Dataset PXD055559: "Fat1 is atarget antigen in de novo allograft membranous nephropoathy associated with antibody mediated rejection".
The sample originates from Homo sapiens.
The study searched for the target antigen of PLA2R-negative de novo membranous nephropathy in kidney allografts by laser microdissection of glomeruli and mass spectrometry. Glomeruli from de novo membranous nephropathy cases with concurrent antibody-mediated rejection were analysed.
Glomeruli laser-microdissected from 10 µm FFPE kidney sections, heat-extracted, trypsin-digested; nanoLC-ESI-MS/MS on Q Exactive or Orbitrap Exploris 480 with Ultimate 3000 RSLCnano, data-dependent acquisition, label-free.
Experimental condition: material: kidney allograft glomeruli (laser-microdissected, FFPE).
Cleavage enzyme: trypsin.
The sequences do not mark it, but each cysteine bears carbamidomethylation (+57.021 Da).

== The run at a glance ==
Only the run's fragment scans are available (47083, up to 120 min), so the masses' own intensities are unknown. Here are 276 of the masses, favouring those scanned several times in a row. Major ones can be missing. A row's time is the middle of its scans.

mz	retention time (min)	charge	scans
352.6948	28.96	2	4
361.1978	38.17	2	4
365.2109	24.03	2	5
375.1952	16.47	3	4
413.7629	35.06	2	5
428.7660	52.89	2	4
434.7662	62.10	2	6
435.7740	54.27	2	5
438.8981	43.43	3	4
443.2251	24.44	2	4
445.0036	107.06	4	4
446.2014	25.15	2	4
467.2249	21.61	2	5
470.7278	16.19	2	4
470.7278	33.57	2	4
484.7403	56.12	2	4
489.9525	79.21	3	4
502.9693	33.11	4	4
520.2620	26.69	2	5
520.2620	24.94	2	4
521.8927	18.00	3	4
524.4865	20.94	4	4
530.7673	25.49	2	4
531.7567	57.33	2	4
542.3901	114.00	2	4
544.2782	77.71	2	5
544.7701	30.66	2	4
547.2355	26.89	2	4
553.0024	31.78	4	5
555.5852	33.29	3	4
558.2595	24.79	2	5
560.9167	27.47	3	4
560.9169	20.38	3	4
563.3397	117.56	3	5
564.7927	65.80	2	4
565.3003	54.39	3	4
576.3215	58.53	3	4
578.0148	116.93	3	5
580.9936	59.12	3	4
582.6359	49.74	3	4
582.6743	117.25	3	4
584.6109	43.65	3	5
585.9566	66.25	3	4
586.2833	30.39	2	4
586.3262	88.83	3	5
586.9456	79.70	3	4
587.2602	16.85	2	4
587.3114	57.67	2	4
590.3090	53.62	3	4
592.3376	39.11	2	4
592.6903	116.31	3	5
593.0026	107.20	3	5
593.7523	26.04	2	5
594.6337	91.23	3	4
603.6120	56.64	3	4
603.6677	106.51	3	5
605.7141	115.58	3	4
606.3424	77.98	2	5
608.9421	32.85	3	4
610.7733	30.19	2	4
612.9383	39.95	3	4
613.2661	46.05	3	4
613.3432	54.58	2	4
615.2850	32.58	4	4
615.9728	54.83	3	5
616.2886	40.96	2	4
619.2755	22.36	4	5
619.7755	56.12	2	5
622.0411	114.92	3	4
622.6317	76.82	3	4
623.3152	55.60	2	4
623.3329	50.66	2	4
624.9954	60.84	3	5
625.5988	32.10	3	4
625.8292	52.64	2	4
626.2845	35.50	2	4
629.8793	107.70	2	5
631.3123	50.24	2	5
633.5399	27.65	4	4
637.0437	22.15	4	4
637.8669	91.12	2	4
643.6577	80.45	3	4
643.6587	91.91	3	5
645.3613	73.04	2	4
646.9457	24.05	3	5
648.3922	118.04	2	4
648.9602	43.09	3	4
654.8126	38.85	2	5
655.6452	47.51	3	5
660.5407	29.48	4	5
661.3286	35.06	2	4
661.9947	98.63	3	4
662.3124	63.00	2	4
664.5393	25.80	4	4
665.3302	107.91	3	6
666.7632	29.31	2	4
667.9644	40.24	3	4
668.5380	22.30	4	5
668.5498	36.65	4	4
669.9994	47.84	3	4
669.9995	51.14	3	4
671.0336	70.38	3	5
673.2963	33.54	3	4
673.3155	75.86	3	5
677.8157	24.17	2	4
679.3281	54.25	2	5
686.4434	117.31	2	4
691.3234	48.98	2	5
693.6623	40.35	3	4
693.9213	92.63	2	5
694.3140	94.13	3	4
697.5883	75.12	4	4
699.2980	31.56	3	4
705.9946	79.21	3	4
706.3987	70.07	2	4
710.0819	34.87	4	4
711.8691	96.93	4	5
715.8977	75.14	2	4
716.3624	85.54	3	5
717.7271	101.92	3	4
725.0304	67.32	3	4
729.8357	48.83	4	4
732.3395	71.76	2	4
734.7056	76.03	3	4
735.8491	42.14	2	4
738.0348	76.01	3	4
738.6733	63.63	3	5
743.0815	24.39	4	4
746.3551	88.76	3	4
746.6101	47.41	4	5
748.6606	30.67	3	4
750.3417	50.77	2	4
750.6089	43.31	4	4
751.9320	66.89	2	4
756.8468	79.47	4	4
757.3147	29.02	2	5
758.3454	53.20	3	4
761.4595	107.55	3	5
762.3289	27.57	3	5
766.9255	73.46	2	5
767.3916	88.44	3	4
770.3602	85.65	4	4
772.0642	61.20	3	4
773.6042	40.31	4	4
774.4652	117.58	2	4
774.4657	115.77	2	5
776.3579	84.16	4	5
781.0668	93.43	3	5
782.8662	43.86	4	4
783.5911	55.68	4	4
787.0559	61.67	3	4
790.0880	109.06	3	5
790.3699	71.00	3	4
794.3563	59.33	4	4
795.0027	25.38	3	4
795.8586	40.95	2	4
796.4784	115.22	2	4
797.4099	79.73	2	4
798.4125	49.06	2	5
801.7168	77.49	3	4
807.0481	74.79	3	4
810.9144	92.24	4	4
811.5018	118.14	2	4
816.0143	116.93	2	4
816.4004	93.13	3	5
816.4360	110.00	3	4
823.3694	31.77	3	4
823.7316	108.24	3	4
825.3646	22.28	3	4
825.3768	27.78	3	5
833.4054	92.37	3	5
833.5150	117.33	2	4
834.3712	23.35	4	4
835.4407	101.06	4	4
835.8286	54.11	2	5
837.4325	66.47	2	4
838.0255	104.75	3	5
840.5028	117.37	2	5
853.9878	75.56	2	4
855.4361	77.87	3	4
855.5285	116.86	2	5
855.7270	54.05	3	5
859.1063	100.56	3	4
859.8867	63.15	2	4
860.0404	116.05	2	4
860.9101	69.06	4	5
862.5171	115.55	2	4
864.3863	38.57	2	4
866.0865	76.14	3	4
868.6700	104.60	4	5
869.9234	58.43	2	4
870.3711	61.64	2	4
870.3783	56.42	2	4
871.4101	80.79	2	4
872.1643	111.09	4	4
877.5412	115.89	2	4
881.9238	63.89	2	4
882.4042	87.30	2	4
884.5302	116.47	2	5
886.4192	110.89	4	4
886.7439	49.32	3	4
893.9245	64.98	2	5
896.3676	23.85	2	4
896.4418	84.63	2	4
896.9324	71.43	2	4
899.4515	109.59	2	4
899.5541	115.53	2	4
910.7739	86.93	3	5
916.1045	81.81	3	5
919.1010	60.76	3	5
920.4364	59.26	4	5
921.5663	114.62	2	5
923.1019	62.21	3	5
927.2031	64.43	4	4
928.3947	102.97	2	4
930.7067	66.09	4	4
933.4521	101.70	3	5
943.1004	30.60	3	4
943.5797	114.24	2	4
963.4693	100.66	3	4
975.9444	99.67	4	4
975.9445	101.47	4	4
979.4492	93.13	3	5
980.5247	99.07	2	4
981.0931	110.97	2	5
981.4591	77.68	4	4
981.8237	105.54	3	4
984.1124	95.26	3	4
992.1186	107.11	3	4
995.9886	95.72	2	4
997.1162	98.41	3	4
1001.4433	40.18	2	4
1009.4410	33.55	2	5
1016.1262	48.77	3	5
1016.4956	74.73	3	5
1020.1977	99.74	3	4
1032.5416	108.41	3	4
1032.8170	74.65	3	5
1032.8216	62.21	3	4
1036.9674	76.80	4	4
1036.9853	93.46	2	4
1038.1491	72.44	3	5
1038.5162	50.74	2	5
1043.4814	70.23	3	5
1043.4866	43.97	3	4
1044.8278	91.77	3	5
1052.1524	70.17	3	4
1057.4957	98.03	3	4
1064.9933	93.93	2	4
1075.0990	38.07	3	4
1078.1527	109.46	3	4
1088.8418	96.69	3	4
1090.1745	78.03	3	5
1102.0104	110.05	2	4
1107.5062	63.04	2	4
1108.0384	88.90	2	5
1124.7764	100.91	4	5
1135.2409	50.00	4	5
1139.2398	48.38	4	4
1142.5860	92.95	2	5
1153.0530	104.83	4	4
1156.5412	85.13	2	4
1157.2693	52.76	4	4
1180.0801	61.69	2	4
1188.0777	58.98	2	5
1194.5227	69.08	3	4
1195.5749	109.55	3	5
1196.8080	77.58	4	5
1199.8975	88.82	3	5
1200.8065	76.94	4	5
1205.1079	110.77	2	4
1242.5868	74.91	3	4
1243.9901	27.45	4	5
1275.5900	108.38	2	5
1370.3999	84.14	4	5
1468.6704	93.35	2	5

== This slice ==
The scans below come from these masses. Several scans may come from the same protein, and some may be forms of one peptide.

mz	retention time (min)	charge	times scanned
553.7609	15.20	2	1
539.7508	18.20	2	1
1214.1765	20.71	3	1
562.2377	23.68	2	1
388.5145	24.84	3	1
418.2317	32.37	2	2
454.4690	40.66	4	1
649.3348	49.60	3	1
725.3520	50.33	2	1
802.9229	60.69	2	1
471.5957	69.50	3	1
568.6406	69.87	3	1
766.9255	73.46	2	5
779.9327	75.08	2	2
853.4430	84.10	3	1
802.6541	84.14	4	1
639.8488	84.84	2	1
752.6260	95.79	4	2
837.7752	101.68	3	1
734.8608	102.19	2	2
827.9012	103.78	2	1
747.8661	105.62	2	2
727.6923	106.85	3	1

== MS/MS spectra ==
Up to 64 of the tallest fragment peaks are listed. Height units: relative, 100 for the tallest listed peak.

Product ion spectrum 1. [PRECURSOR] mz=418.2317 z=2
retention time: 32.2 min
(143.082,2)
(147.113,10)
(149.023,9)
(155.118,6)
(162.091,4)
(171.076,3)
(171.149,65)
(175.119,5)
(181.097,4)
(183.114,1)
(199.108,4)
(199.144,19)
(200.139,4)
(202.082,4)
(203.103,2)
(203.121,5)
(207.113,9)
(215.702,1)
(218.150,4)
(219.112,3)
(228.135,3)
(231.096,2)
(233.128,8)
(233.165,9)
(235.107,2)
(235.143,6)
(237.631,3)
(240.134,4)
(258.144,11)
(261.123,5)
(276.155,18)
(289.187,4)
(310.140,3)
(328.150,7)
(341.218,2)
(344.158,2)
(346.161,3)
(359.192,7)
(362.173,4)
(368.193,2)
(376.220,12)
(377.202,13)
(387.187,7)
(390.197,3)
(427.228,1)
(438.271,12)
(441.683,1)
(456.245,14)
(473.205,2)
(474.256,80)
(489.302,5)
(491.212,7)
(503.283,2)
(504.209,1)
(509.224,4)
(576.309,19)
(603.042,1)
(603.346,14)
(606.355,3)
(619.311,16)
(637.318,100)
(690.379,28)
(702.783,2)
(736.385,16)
Explained peaks: y1 147.113 | y2 276.155 | y3 377.202 | y4 474.256 | y4++ 237.631 | y5 637.318 | y6 736.385 | b2 199.144 | y2-H2O 258.144 | y3-H2O 359.192 | y4-H2O 456.245 | y5-H2O 619.311 | a2 171.149 | int(PT-H2O) 181.097 | int(PT) 199.108 | int(TE-CO) 203.103 | int(TE) 231.096 | int(YP-CO) 233.128 | int(YP) 261.123 | int(PTE-H2O) 310.140 | int(PTE) 328.150 | int(YPT-H2O) 344.158 | int(YPT) 362.173 | int(YPTE) 491.212
ID: VVYPTEK - confident, 99%
Protein: Isoform 2 of Nebulette (NEBL, O76041-2)

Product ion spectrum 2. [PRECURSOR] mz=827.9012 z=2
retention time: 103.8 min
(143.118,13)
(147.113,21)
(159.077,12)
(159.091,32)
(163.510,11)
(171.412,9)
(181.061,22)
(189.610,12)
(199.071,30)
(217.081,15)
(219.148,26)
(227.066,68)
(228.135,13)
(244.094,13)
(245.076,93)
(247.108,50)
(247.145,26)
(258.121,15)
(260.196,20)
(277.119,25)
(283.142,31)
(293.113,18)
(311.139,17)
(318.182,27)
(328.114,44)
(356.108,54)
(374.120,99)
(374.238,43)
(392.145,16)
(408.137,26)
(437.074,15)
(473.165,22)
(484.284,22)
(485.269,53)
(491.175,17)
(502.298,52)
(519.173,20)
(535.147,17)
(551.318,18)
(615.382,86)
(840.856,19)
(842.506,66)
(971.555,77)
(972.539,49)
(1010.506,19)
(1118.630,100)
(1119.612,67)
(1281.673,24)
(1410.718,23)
Explained peaks: y1 147.113 | y2 260.196 | y3 374.238 | y4 502.298 | y5 615.382 | y7 842.506 | y8 971.555 | y9 1118.630 | y10 1281.673 | y11 1410.718 | b2 245.076 | b3 374.120 | y4-H2O 484.284 | y4-NH3 485.269 | b2-H2O 227.066 | b3-H2O 356.108 | b4-H2O 519.173 | a2 217.081 | int(NI) 228.135 | int(EN) 244.094 | int(FE) 277.119 | int(YF-CO) 283.142 | int(EY) 293.113 | int(YF) 311.139 | int(DEY) 408.137
ID: EDEYFENIIQNLK - confident, 99%
Protein: Neprilysin (MME, P08473)

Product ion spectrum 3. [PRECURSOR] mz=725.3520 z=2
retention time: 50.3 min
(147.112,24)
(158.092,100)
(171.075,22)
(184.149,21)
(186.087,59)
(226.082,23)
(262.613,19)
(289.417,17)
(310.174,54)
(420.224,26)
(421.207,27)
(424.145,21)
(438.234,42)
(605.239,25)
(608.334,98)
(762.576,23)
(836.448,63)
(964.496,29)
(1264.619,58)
Explained peaks: y1 147.112 | y2 310.174 | y3 438.234 | y5 608.334 | y7 836.448 | y11 1264.619 | b2 186.087 | y3-H2O 420.224 | y3-NH3 421.207 | b3-NH3 226.082 | a2 158.092
ID: NAGNEQDLGIQYK - confident, 99%
Protein: Catenin alpha-1 (CTNNA1, P35221)

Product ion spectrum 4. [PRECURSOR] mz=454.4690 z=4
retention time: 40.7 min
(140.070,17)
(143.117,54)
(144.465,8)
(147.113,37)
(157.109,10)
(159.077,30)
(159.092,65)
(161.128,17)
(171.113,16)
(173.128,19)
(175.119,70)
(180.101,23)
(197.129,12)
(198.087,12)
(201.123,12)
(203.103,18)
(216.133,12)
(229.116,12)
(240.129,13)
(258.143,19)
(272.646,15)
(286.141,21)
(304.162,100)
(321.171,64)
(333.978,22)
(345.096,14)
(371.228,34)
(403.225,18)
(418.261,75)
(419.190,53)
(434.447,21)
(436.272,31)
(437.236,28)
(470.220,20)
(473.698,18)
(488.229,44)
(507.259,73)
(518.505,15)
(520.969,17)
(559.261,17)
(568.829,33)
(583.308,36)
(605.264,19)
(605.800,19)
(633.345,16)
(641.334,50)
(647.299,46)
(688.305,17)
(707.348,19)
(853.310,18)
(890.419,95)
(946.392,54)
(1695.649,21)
Explained peaks: y1 175.119 | y2 304.162 | y3 419.190 | y4 605.264 | y7 946.392 | y7++ 473.698 | b3 371.228 | b5 583.308 | b11++ 605.800 | y1-H2O 157.109 | imm(W) 159.092
ID: IK[Methyl]DPDASKPEDWDER - leaning, 75% or IKD[Methyl]PDASKPEDWDER - doubtful, 10%
The fragments leave the site open.
Protein: Calreticulin (CALR, P27797)

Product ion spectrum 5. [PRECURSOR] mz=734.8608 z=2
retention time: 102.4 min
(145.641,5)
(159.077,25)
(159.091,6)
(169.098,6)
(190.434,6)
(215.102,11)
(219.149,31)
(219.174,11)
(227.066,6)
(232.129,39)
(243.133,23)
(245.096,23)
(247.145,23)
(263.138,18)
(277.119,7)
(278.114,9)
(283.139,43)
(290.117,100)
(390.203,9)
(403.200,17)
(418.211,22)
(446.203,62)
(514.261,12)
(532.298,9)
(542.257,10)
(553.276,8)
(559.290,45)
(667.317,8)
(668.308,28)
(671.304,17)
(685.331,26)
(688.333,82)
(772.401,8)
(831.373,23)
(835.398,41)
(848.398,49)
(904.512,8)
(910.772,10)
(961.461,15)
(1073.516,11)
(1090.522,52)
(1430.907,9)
Explained peaks: y2 232.129 | b2 159.077 | b3 290.117 | b4 403.200 | b7 685.331 | b8 848.398 | b10 1090.522 | y2-NH3 215.102 | b6-H2O 553.276 | b7-H2O 667.317 | b7-NH3 668.308 | b8-NH3 831.373 | int(PA) 169.098 | int(FV-CO) 219.149 | int(IE) 243.133 | int(FV) 247.145 | int(EF) 277.119 | int(NY) 278.114 | int(PAN) 283.139 | int(IEF) 390.203 | int(PANY) 446.203 | int(PANYI) 559.290 | int(PANYIE) 688.333
ID: TGMLPANYIEFVN - confident, 99%
Protein: Isoform 2 of Nebulette (NEBL, O76041-2) (or a close relative)

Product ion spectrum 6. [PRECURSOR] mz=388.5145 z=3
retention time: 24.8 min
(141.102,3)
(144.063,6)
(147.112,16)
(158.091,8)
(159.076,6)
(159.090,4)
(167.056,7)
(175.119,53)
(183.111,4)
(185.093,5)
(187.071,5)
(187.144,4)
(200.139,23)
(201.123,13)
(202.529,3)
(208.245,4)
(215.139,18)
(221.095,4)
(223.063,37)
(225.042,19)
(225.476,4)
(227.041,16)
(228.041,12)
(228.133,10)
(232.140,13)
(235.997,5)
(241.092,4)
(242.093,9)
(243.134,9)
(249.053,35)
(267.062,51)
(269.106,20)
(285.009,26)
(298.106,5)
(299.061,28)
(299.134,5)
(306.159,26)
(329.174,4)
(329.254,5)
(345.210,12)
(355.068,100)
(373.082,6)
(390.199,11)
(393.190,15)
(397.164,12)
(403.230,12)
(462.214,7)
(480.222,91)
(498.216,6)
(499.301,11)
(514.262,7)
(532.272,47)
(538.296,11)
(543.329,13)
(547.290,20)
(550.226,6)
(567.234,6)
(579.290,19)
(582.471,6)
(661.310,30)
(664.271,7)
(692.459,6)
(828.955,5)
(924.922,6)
Explained peaks: y1 175.119 | y2 306.159 | y3 393.190 | y4 480.222 | y5 579.290 | b2 269.106 | b3 397.164 | b4 498.216 | y1-NH3 158.091 | y4-H2O 462.214 | b5-H2O 567.234
ID: MHQTSVSSMR - confident, 99%
Protein: Isoform 2 of Nebulette (NEBL, O76041-2) (or a close relative)

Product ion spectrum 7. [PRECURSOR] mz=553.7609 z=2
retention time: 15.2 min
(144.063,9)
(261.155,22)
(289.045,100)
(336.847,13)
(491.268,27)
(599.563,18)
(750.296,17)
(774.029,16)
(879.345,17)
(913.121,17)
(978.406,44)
Explained peaks: y2 261.155 | y6 750.296 | y7 879.345 | y8 978.406
ID: KVENEDMNK - confident, 99%
Protein: Septin-2 (SEPTIN2, Q15019)

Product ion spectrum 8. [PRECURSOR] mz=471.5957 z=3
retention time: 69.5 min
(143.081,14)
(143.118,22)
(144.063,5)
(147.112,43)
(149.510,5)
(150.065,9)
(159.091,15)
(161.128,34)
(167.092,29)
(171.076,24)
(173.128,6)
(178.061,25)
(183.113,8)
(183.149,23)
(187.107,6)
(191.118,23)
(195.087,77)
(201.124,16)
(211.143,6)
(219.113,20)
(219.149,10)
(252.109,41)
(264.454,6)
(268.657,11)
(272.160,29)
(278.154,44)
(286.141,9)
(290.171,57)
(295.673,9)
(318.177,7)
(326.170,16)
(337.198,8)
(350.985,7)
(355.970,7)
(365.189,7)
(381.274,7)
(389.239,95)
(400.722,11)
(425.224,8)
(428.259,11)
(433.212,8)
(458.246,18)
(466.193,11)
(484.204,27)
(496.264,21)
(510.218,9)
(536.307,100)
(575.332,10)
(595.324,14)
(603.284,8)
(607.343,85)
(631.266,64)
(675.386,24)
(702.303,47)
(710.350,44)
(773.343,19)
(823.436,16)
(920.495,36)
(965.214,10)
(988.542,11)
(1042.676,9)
Explained peaks: y1 147.112 | y2 278.154 | y3 425.224 | y4 496.264 | y5 595.324 | y6 710.350 | y7 823.436 | y8 920.495 | b2 195.087 | b3 252.109 | b4 365.189 | b6++ 295.673 | b10 988.542 | b8-H2O++ 400.722 | a2 167.092 | a4 337.198 | int(DVA) 286.141 | int(PLD) 326.170
ID: GHGLKPLDVAFMK - confident, 99%
Protein: Septin-2 (SEPTIN2, Q15019)

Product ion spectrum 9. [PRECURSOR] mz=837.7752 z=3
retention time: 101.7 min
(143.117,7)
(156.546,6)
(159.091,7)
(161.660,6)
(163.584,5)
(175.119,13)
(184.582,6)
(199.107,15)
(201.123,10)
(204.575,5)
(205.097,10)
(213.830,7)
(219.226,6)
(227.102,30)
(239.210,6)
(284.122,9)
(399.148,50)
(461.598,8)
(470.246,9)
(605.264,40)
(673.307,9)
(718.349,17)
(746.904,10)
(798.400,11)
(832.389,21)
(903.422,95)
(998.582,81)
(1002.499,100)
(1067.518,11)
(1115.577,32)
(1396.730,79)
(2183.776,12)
Explained peaks: y9 998.582 | y13 1396.730 | b6 605.264 | b7 718.349 | b8 832.389 | b9 903.422 | b10 1002.499 | b11 1115.577 | int(PE-CO) 199.107 | int(PE) 227.102 | int(PEG) 284.122 | int(PEGD) 399.148
ID: [Gln->pyro-Glu]-QAAVDHINAVIPEGDPENTLLALK - fairly confident, 90%
Protein: Ras GTPase-activating-like protein IQGAP2 (IQGAP2, Q13576)

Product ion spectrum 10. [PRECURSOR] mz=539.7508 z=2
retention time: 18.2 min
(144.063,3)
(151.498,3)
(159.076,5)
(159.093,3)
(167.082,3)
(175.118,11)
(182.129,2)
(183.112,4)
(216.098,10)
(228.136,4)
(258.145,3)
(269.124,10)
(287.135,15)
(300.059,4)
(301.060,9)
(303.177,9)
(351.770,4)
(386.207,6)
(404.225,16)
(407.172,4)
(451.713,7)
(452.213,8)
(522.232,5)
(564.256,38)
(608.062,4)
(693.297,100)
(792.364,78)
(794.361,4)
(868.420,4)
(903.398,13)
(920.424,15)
Explained peaks: y1 175.118 | y3 303.177 | y4 404.225 | y5 564.256 | y6 693.297 | y7 792.364 | y8 920.424 | b2 159.076 | b3 287.135 | b4 386.207 | y8-NH3 903.398 | y8-H2O++ 451.713 | b3-H2O 269.124 | int(SQ) 216.098 | int(QV) 228.136 | y8-H2O++ iso1 452.213
ID: ASQVECTGAR - confident, 99%
Protein: Leucine-rich repeat-containing protein 15 (LRRC15, Q8TF66)

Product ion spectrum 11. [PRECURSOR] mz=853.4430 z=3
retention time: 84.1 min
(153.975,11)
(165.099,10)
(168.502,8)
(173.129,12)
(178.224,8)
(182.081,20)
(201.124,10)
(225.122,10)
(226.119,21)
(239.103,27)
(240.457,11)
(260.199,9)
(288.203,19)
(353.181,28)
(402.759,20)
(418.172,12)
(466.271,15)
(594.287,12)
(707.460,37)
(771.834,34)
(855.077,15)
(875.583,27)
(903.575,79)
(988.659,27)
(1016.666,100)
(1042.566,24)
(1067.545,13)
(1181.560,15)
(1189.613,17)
Explained peaks: y1 182.081 | y2 239.103 | y14++ 771.834 | b7 707.460 | b8++ 402.759 | b9 903.575 | b10 1016.666 | a9 875.583 | int(PGA) 226.119
ID: RPGIIVAPVLPGAYQQSHSQGYGY - fairly confident, 90%
Protein: Isoform 2 of Nebulette (NEBL, O76041-2)

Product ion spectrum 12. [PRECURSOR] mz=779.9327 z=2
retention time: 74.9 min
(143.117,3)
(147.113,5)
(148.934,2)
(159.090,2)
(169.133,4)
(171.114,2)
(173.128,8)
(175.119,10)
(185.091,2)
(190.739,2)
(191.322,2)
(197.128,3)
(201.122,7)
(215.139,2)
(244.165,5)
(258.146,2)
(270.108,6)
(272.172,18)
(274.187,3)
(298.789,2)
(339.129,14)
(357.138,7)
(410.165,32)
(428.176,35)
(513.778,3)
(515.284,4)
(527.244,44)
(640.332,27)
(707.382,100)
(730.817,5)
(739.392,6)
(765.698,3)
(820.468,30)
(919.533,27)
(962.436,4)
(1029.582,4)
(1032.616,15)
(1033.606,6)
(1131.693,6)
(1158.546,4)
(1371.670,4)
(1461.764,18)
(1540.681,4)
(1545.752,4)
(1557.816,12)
Explained peaks: y1 175.119 | y2 272.172 | y7 707.382 | y8 820.468 | y9 919.533 | y10 1032.616 | y11 1131.693 | b3 270.108 | b4 357.138 | b5 428.176 | b6 527.244 | b7 640.332 | b8 739.392 | b4-H2O 339.129 | b5-H2O 410.165 | int(AV-CO) 143.117 | int(AV) 171.114 | int(PS) 185.091 | int(SAV) 258.146
ID: [Delta:H(2)C(2)]-AGDSAVLVLPPSPGPR - fairly confident, 90%
Protein: PDZ and LIM domain protein 2 (PDLIM2, Q96JY6)

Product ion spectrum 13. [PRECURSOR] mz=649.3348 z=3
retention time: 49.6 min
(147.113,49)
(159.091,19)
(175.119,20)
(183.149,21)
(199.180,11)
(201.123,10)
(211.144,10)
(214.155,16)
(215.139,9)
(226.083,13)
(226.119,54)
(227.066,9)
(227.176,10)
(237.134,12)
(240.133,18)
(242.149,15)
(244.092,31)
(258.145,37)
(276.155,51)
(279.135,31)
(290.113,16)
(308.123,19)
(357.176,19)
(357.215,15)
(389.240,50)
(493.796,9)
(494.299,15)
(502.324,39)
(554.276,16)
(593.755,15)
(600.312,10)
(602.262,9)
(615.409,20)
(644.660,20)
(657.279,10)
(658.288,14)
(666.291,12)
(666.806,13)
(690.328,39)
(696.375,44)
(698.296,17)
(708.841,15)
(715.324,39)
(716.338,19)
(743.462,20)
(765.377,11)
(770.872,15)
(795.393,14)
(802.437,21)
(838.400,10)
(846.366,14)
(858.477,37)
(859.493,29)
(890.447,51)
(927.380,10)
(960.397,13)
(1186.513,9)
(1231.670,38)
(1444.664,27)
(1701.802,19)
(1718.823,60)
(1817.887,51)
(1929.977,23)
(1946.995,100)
Explained peaks: y1 147.113 | y2 276.155 | y3 389.240 | y4 502.324 | y5 615.409 | y6 743.462 | y7 858.477 | y8++ 493.796 | y10 1231.670 | y13++ 795.393 | y14 1718.823 | y15 1817.887 | b3 357.215 | b6 715.324 | b7 846.366 | b8 960.397 | b10++ 602.262 | b11++ 666.291 | b12 1444.664 | y2-H2O 258.145 | y14-NH3 1701.802 | b2-NH3 211.144 | b6-NH3 698.296 | b10-NH3 1186.513 | b10-NH3++ 593.755 | b13-NH3++ 770.872 | int(IL-CO) 199.180 | int(QI-CO) 214.155 | int(EN-H2O) 226.083 | int(IL) 227.176 | int(QI) 242.149 | int(EN) 244.092 | int(DQI) 357.176
ID: KVENEDMNKDQILLEK - confident, 99%
Protein: Septin-2 (SEPTIN2, Q15019)

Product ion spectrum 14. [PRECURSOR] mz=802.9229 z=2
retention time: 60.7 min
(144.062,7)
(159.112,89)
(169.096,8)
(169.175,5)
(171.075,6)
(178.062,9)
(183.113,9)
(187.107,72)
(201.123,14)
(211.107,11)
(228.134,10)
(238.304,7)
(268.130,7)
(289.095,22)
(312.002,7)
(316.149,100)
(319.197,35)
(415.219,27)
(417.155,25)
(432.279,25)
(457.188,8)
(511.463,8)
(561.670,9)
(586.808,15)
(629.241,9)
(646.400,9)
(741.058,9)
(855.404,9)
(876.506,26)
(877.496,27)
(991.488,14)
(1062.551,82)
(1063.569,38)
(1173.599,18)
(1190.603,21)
Explained peaks: y3 319.197 | y4 432.279 | y8 876.506 | y10 1062.551 | b2 187.107 | b3 316.149 | b4 415.219 | y11-NH3 1173.599 | y11-H2O++ 586.808 | b2-H2O 169.096 | a2 159.112 | int(VQ) 228.134
ID: SVEVQGETETIIATK - confident, 99%
Protein: General vesicular transport factor p115 (USO1, O60763)

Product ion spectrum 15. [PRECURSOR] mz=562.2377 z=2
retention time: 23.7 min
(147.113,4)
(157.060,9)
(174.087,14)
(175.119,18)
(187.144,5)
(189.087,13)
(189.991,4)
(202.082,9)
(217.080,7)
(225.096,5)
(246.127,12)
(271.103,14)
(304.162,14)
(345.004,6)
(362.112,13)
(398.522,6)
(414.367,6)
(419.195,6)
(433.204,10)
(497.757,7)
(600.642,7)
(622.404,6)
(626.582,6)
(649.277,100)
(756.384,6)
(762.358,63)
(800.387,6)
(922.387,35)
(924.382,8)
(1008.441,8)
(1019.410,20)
Explained peaks: y1 175.119 | y2 304.162 | y3 433.204 | y5 649.277 | y6 762.358 | y7 922.387 | b2 202.082 | b3 362.112 | a2 174.087 | int(SE-CO) 189.087 | int(SE) 217.080
ID: NSCISEEER - confident, 99%
Protein: Ras GTPase-activating-like protein IQGAP2 (IQGAP2, Q13576)

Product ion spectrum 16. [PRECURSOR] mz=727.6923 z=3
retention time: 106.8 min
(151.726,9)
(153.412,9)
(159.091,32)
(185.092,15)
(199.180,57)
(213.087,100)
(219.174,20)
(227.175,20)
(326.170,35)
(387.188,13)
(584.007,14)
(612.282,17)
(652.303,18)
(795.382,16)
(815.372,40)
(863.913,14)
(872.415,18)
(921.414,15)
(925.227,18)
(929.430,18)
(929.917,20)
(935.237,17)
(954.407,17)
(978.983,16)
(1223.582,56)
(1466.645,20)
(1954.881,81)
Explained peaks: y4 612.282 | y10 1223.582 | y12 1466.645 | y13++ 815.372 | y15++ 929.430 | y16 1954.881 | y16+++ 652.303 | b2 227.175 | a2 199.180 | int(PD-CO) 185.092 | int(PD) 213.087 | int(LPD) 326.170 | imm(W) 159.091
ID: LLPDIYGWPVATENWEQK with a sodium ion in place of a proton (+21.982 Da) (unlocalised) - tentative, 40%
Protein: Neprilysin (MME, P08473), if the peptide is right

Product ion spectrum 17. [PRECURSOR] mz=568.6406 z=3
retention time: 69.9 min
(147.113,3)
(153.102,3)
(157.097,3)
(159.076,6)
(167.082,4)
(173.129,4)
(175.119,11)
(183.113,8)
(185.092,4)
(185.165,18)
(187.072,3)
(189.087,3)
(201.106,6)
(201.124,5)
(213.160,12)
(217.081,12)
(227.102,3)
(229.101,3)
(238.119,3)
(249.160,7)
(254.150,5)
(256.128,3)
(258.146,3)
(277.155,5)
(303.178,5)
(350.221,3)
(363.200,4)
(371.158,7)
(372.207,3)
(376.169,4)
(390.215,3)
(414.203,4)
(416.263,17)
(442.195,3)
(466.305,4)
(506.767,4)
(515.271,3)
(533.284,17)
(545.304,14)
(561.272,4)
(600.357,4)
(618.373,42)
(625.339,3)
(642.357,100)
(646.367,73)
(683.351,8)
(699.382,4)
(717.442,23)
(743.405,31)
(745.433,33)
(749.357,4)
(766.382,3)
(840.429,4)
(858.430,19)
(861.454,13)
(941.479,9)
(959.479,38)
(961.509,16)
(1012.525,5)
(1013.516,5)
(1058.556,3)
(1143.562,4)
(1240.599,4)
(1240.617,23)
Explained peaks: y1 175.119 | y2 303.178 | y3 416.263 | y4 545.304 | y5 642.357 | y6 743.405 | y6++ 372.207 | y7 858.430 | y8 959.479 | y9 1058.556 | b5 533.284 | b6 646.367 | b7 745.433 | b9 961.509 | y6-H2O++ 363.200 | y7-H2O 840.429 | b5-H2O 515.271 | a6 618.373 | a7 717.442 | int(SI-CO) 173.129 | int(SI-H2O) 183.113 | int(IV-CO) 185.165 | int(TD-CO) 189.087 | int(SI) 201.124 | int(IV) 213.160 | int(TD) 217.081 | int(PE) 227.102
ID: GR[Dimethyl]GFSIVTDTPELQR - fairly confident, 85%
Protein: Isoform 2 of Nebulette (NEBL, O76041-2)

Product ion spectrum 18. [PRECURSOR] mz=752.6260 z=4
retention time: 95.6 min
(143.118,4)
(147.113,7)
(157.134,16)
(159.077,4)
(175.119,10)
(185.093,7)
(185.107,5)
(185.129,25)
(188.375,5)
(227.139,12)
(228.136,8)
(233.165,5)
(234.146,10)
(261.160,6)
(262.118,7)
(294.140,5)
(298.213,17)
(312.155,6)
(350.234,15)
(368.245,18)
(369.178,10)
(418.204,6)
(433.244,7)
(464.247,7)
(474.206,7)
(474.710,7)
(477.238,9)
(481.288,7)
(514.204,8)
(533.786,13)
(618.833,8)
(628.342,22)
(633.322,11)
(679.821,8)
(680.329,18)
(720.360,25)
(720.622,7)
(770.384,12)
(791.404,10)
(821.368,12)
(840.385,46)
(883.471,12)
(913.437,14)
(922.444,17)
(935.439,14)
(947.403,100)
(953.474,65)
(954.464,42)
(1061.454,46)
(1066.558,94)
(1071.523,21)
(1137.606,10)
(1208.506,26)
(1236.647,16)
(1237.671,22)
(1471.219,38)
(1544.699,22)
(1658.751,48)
Explained peaks: y1 147.113 | y2 234.146 | y4 433.244 | y6 633.322 | y7 770.384 | y8 883.471 | y10 1071.523 | y13++ 679.821 | y15 1544.699 | y16 1658.751 | b8 840.385 | b9 953.474 | b9++ 477.238 | b10 1066.558 | b10++ 533.786 | b12 1236.647 | b12++ 618.833 | b28+++ 954.464 | y16-NH3++ 821.368 | y18-NH3++ 913.437 | a2 159.077 | int(AI-CO) 157.134 | int(AI) 185.129 | int(IN) 228.136
ID: DADLRPGDIIVAINGESAEGMLHAEAQSK - confident, 99%
Protein: PDZ and LIM domain protein 2 (PDLIM2, Q96JY6)

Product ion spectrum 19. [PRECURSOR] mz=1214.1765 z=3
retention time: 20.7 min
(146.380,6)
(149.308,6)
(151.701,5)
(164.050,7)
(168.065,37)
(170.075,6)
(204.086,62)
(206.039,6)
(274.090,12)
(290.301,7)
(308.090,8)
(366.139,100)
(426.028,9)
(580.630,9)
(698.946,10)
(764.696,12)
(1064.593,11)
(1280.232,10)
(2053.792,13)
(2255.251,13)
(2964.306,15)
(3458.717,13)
Explained peaks: nothing assigned
ID: unidentified

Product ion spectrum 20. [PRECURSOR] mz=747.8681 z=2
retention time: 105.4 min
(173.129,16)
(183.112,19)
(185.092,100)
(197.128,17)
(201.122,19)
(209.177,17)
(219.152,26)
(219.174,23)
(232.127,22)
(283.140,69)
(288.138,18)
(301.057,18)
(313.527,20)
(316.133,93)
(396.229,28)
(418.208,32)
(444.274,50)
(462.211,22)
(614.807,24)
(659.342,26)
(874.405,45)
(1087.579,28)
Explained peaks: y2 232.127 | b2 185.092 | b3 316.133 | b8 874.405 | a3 288.138 | int(PAN) 283.140
ID: [Delta:H(2)C(2)]-TGMLPANYIEFVN - doubtful, 35%
Protein: Isoform 2 of Nebulette (NEBL, O76041-2) (or a close relative), if the peptide is right

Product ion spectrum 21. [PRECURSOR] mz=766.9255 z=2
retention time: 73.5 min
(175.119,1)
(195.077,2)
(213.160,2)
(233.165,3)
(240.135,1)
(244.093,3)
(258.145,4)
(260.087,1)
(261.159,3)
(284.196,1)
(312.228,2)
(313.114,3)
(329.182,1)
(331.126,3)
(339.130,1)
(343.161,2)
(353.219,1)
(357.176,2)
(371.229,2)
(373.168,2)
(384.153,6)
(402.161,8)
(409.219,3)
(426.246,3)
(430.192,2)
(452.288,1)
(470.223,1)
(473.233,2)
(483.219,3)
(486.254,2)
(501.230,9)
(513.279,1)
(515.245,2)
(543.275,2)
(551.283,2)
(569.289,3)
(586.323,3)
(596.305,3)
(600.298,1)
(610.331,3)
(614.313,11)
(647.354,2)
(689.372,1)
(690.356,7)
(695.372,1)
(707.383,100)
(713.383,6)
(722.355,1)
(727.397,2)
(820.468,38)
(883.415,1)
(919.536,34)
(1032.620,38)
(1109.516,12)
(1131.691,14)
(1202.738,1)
Compared with scan 12, the neutral mass is about 26.01 Da lighter. Shared peaks include scan 12's y1, y7, y8, y9, y10 and y11. Shifted by that mass: that scan's b3 to 244.093, b4 to 331.126, b5 to 402.161, b6 to 501.230, b7 to 614.313.
Explained peaks: y1 175.119 | y4 426.246 | y5 513.279 | y6 610.331 | y7 707.383 | y8 820.468 | y9 919.536 | y10 1032.620 | y11 1131.691 | b3 244.093 | b4 331.126 | b5 402.161 | b6 501.230 | b7 614.313 | b8 713.383 | y4-NH3 409.219 | y7-H2O 689.372 | y7-NH3 690.356 | b4-H2O 313.114 | b5-H2O 384.153 | b6-H2O 483.219 | b7-H2O 596.305 | b8-H2O 695.372 | a6 473.233 | a7 586.323 | int(VL) 213.160 | int(SAV-H2O) 240.135 | int(SAV) 258.145 | int(GDS) 260.087 | int(AVL) 284.196 | int(VLV) 312.228 | int(SAVL) 371.229
ID: AGDSAVLVLPPSPGPR - confident, 99%
Protein: PDZ and LIM domain protein 2 (PDLIM2, Q96JY6)

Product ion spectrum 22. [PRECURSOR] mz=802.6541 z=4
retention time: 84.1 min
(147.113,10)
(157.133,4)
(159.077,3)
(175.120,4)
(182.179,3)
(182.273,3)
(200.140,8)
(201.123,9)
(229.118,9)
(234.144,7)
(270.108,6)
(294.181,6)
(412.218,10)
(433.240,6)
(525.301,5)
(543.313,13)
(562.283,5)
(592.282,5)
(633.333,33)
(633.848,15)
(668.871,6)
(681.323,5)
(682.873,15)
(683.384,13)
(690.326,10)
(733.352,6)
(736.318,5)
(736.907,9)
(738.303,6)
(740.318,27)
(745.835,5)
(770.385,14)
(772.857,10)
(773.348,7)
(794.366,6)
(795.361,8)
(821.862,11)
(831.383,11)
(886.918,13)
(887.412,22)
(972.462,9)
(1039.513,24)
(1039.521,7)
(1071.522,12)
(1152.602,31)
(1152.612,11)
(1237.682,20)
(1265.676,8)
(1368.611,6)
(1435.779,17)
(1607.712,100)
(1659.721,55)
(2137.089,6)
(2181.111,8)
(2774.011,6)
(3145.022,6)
Compared with scan 18, this peptide measures about 200.11 Da heavier. The peaks in common include scan 18's y1, y2, y4, y7 and y10.
Explained peaks: y1 147.113 | y2 234.144 | y4 433.240 | y5 562.283 | y7 770.385 | y10 1071.522 | y15++ 772.857 | y16 1659.721 | y17++ 886.918 | b2 200.140 | b10 1039.521 | b11 1152.602 | b12 1265.676 | b13++ 682.873 | b14 1435.779 | b21 2137.089 | y11-NH3++ 592.282 | y16-NH3++ 821.862 | a12 1237.682 | int(PGD) 270.108 | y17++ iso1 887.412
ID: AKDADLRPGDIIVAIN[Deamidated]GESAEGMLHAEAQSK - leaning, 80%
Protein: PDZ and LIM domain protein 2 (PDLIM2, Q96JY6), if the peptide is right

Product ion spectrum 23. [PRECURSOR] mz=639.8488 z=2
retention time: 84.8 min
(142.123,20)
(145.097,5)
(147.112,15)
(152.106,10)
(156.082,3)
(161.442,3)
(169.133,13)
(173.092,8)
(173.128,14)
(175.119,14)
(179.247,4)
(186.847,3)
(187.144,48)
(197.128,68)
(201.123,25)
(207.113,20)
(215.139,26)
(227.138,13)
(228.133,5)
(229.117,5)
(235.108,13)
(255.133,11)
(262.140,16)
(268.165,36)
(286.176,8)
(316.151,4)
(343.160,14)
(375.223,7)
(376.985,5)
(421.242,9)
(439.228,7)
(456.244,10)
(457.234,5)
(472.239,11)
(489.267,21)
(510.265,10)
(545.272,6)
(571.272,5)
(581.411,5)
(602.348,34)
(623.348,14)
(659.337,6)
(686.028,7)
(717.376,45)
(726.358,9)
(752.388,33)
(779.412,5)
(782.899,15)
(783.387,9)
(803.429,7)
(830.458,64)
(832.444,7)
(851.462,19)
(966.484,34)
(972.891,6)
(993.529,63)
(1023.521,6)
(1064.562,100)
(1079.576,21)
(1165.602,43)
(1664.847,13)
Explained peaks: y1 147.112 | y2 262.140 | y3 375.223 | y4 489.267 | y5 602.348 | y6 717.376 | y7 830.458 | y8 993.529 | y9 1064.562 | y10 1165.602 | b2 215.139 | b3 286.176 | y4-NH3 472.239 | b2-H2O 197.128 | b3-H2O 268.165 | b6-H2O 659.337 | a2 187.144 | int(TA-CO) 145.097 | int(TA) 173.092 | int(LD-CO) 201.123 | int(AY-CO) 207.113 | int(LN) 228.133 | int(LD) 229.117 | int(AY) 235.108 | int(DLN) 343.160 | int(LDLN) 456.244
ID: LTAYLDLNLDK - confident, 99%
Protein: Integral membrane protein 2B (ITM2B, Q9Y287)

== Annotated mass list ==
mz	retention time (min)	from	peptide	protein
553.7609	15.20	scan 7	KVENEDMNK	SEPTIN2
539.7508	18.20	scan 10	ASQVECTGAR	LRRC15
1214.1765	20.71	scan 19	unlabelled	-
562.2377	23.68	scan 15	NSCISEEER	IQGAP2
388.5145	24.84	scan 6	MHQTSVSSMR	NEBL (or a close relative)
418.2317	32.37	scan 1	VVYPTEK	NEBL
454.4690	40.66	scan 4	IK[Methyl]DPDASKPEDWDER (site uncertain)	CALR
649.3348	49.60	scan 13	KVENEDMNKDQILLEK	SEPTIN2
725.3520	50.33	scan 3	NAGNEQDLGIQYK	CTNNA1
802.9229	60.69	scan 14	SVEVQGETETIIATK	USO1
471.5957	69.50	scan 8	GHGLKPLDVAFMK	SEPTIN2
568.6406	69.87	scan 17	GR[Dimethyl]GFSIVTDTPELQR	NEBL
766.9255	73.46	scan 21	AGDSAVLVLPPSPGPR	PDLIM2
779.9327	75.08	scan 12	[Delta:H(2)C(2)]-AGDSAVLVLPPSPGPR	PDLIM2
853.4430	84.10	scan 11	RPGIIVAPVLPGAYQQSHSQGYGY	NEBL
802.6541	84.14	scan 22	AKDADLRPGDIIVAIN[Deamidated]GESAEGMLHAEAQSK (uncertain)	PDLIM2, if the peptide is right
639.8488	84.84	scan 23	LTAYLDLNLDK	ITM2B
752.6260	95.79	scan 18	DADLRPGDIIVAINGESAEGMLHAEAQSK	PDLIM2
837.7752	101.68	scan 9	[Gln->pyro-Glu]-QAAVDHINAVIPEGDPENTLLALK	IQGAP2
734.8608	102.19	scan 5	TGMLPANYIEFVN	NEBL (or a close relative)
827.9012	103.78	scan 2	EDEYFENIIQNLK	MME
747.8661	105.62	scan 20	[Delta:H(2)C(2)]-TGMLPANYIEFVN (only a guess)	NEBL (or a close relative), if the peptide is right
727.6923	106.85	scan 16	LLPDIYGWPVATENWEQK plus a sodium ion in place of a proton (+21.982 Da), site not determined (only a guess)	MME, if the peptide is right

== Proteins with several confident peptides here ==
- Scans 1, 5, 6, 11 and 17: 5 peptides of Isoform 2 of Nebulette (NEBL, O76041-2). These scans cover residues 11-17, 95-109, 171-204 and 258-270 of its 270 residues. 2 of the peptides could also come from a close relative. Scan 20 may belong here too.
- Scans 7, 8 and 13: 3 peptides of Septin-2 (SEPTIN2, Q15019). These scans cover residues 157-169 and 310-325 of its 361 residues.
- Scans 9 and 15: 2 peptides of Ras GTPase-activating-like protein IQGAP2 (IQGAP2, Q13576). These scans cover residues 274-282 and 304-327 of its 1575 residues.
- Scans 12, 18 and 21: 2 peptides of PDZ and LIM domain protein 2 (PDLIM2, Q96JY6). These scans cover residues 40-68 and 186-201 of its 352 residues. Scan 22 may belong here too.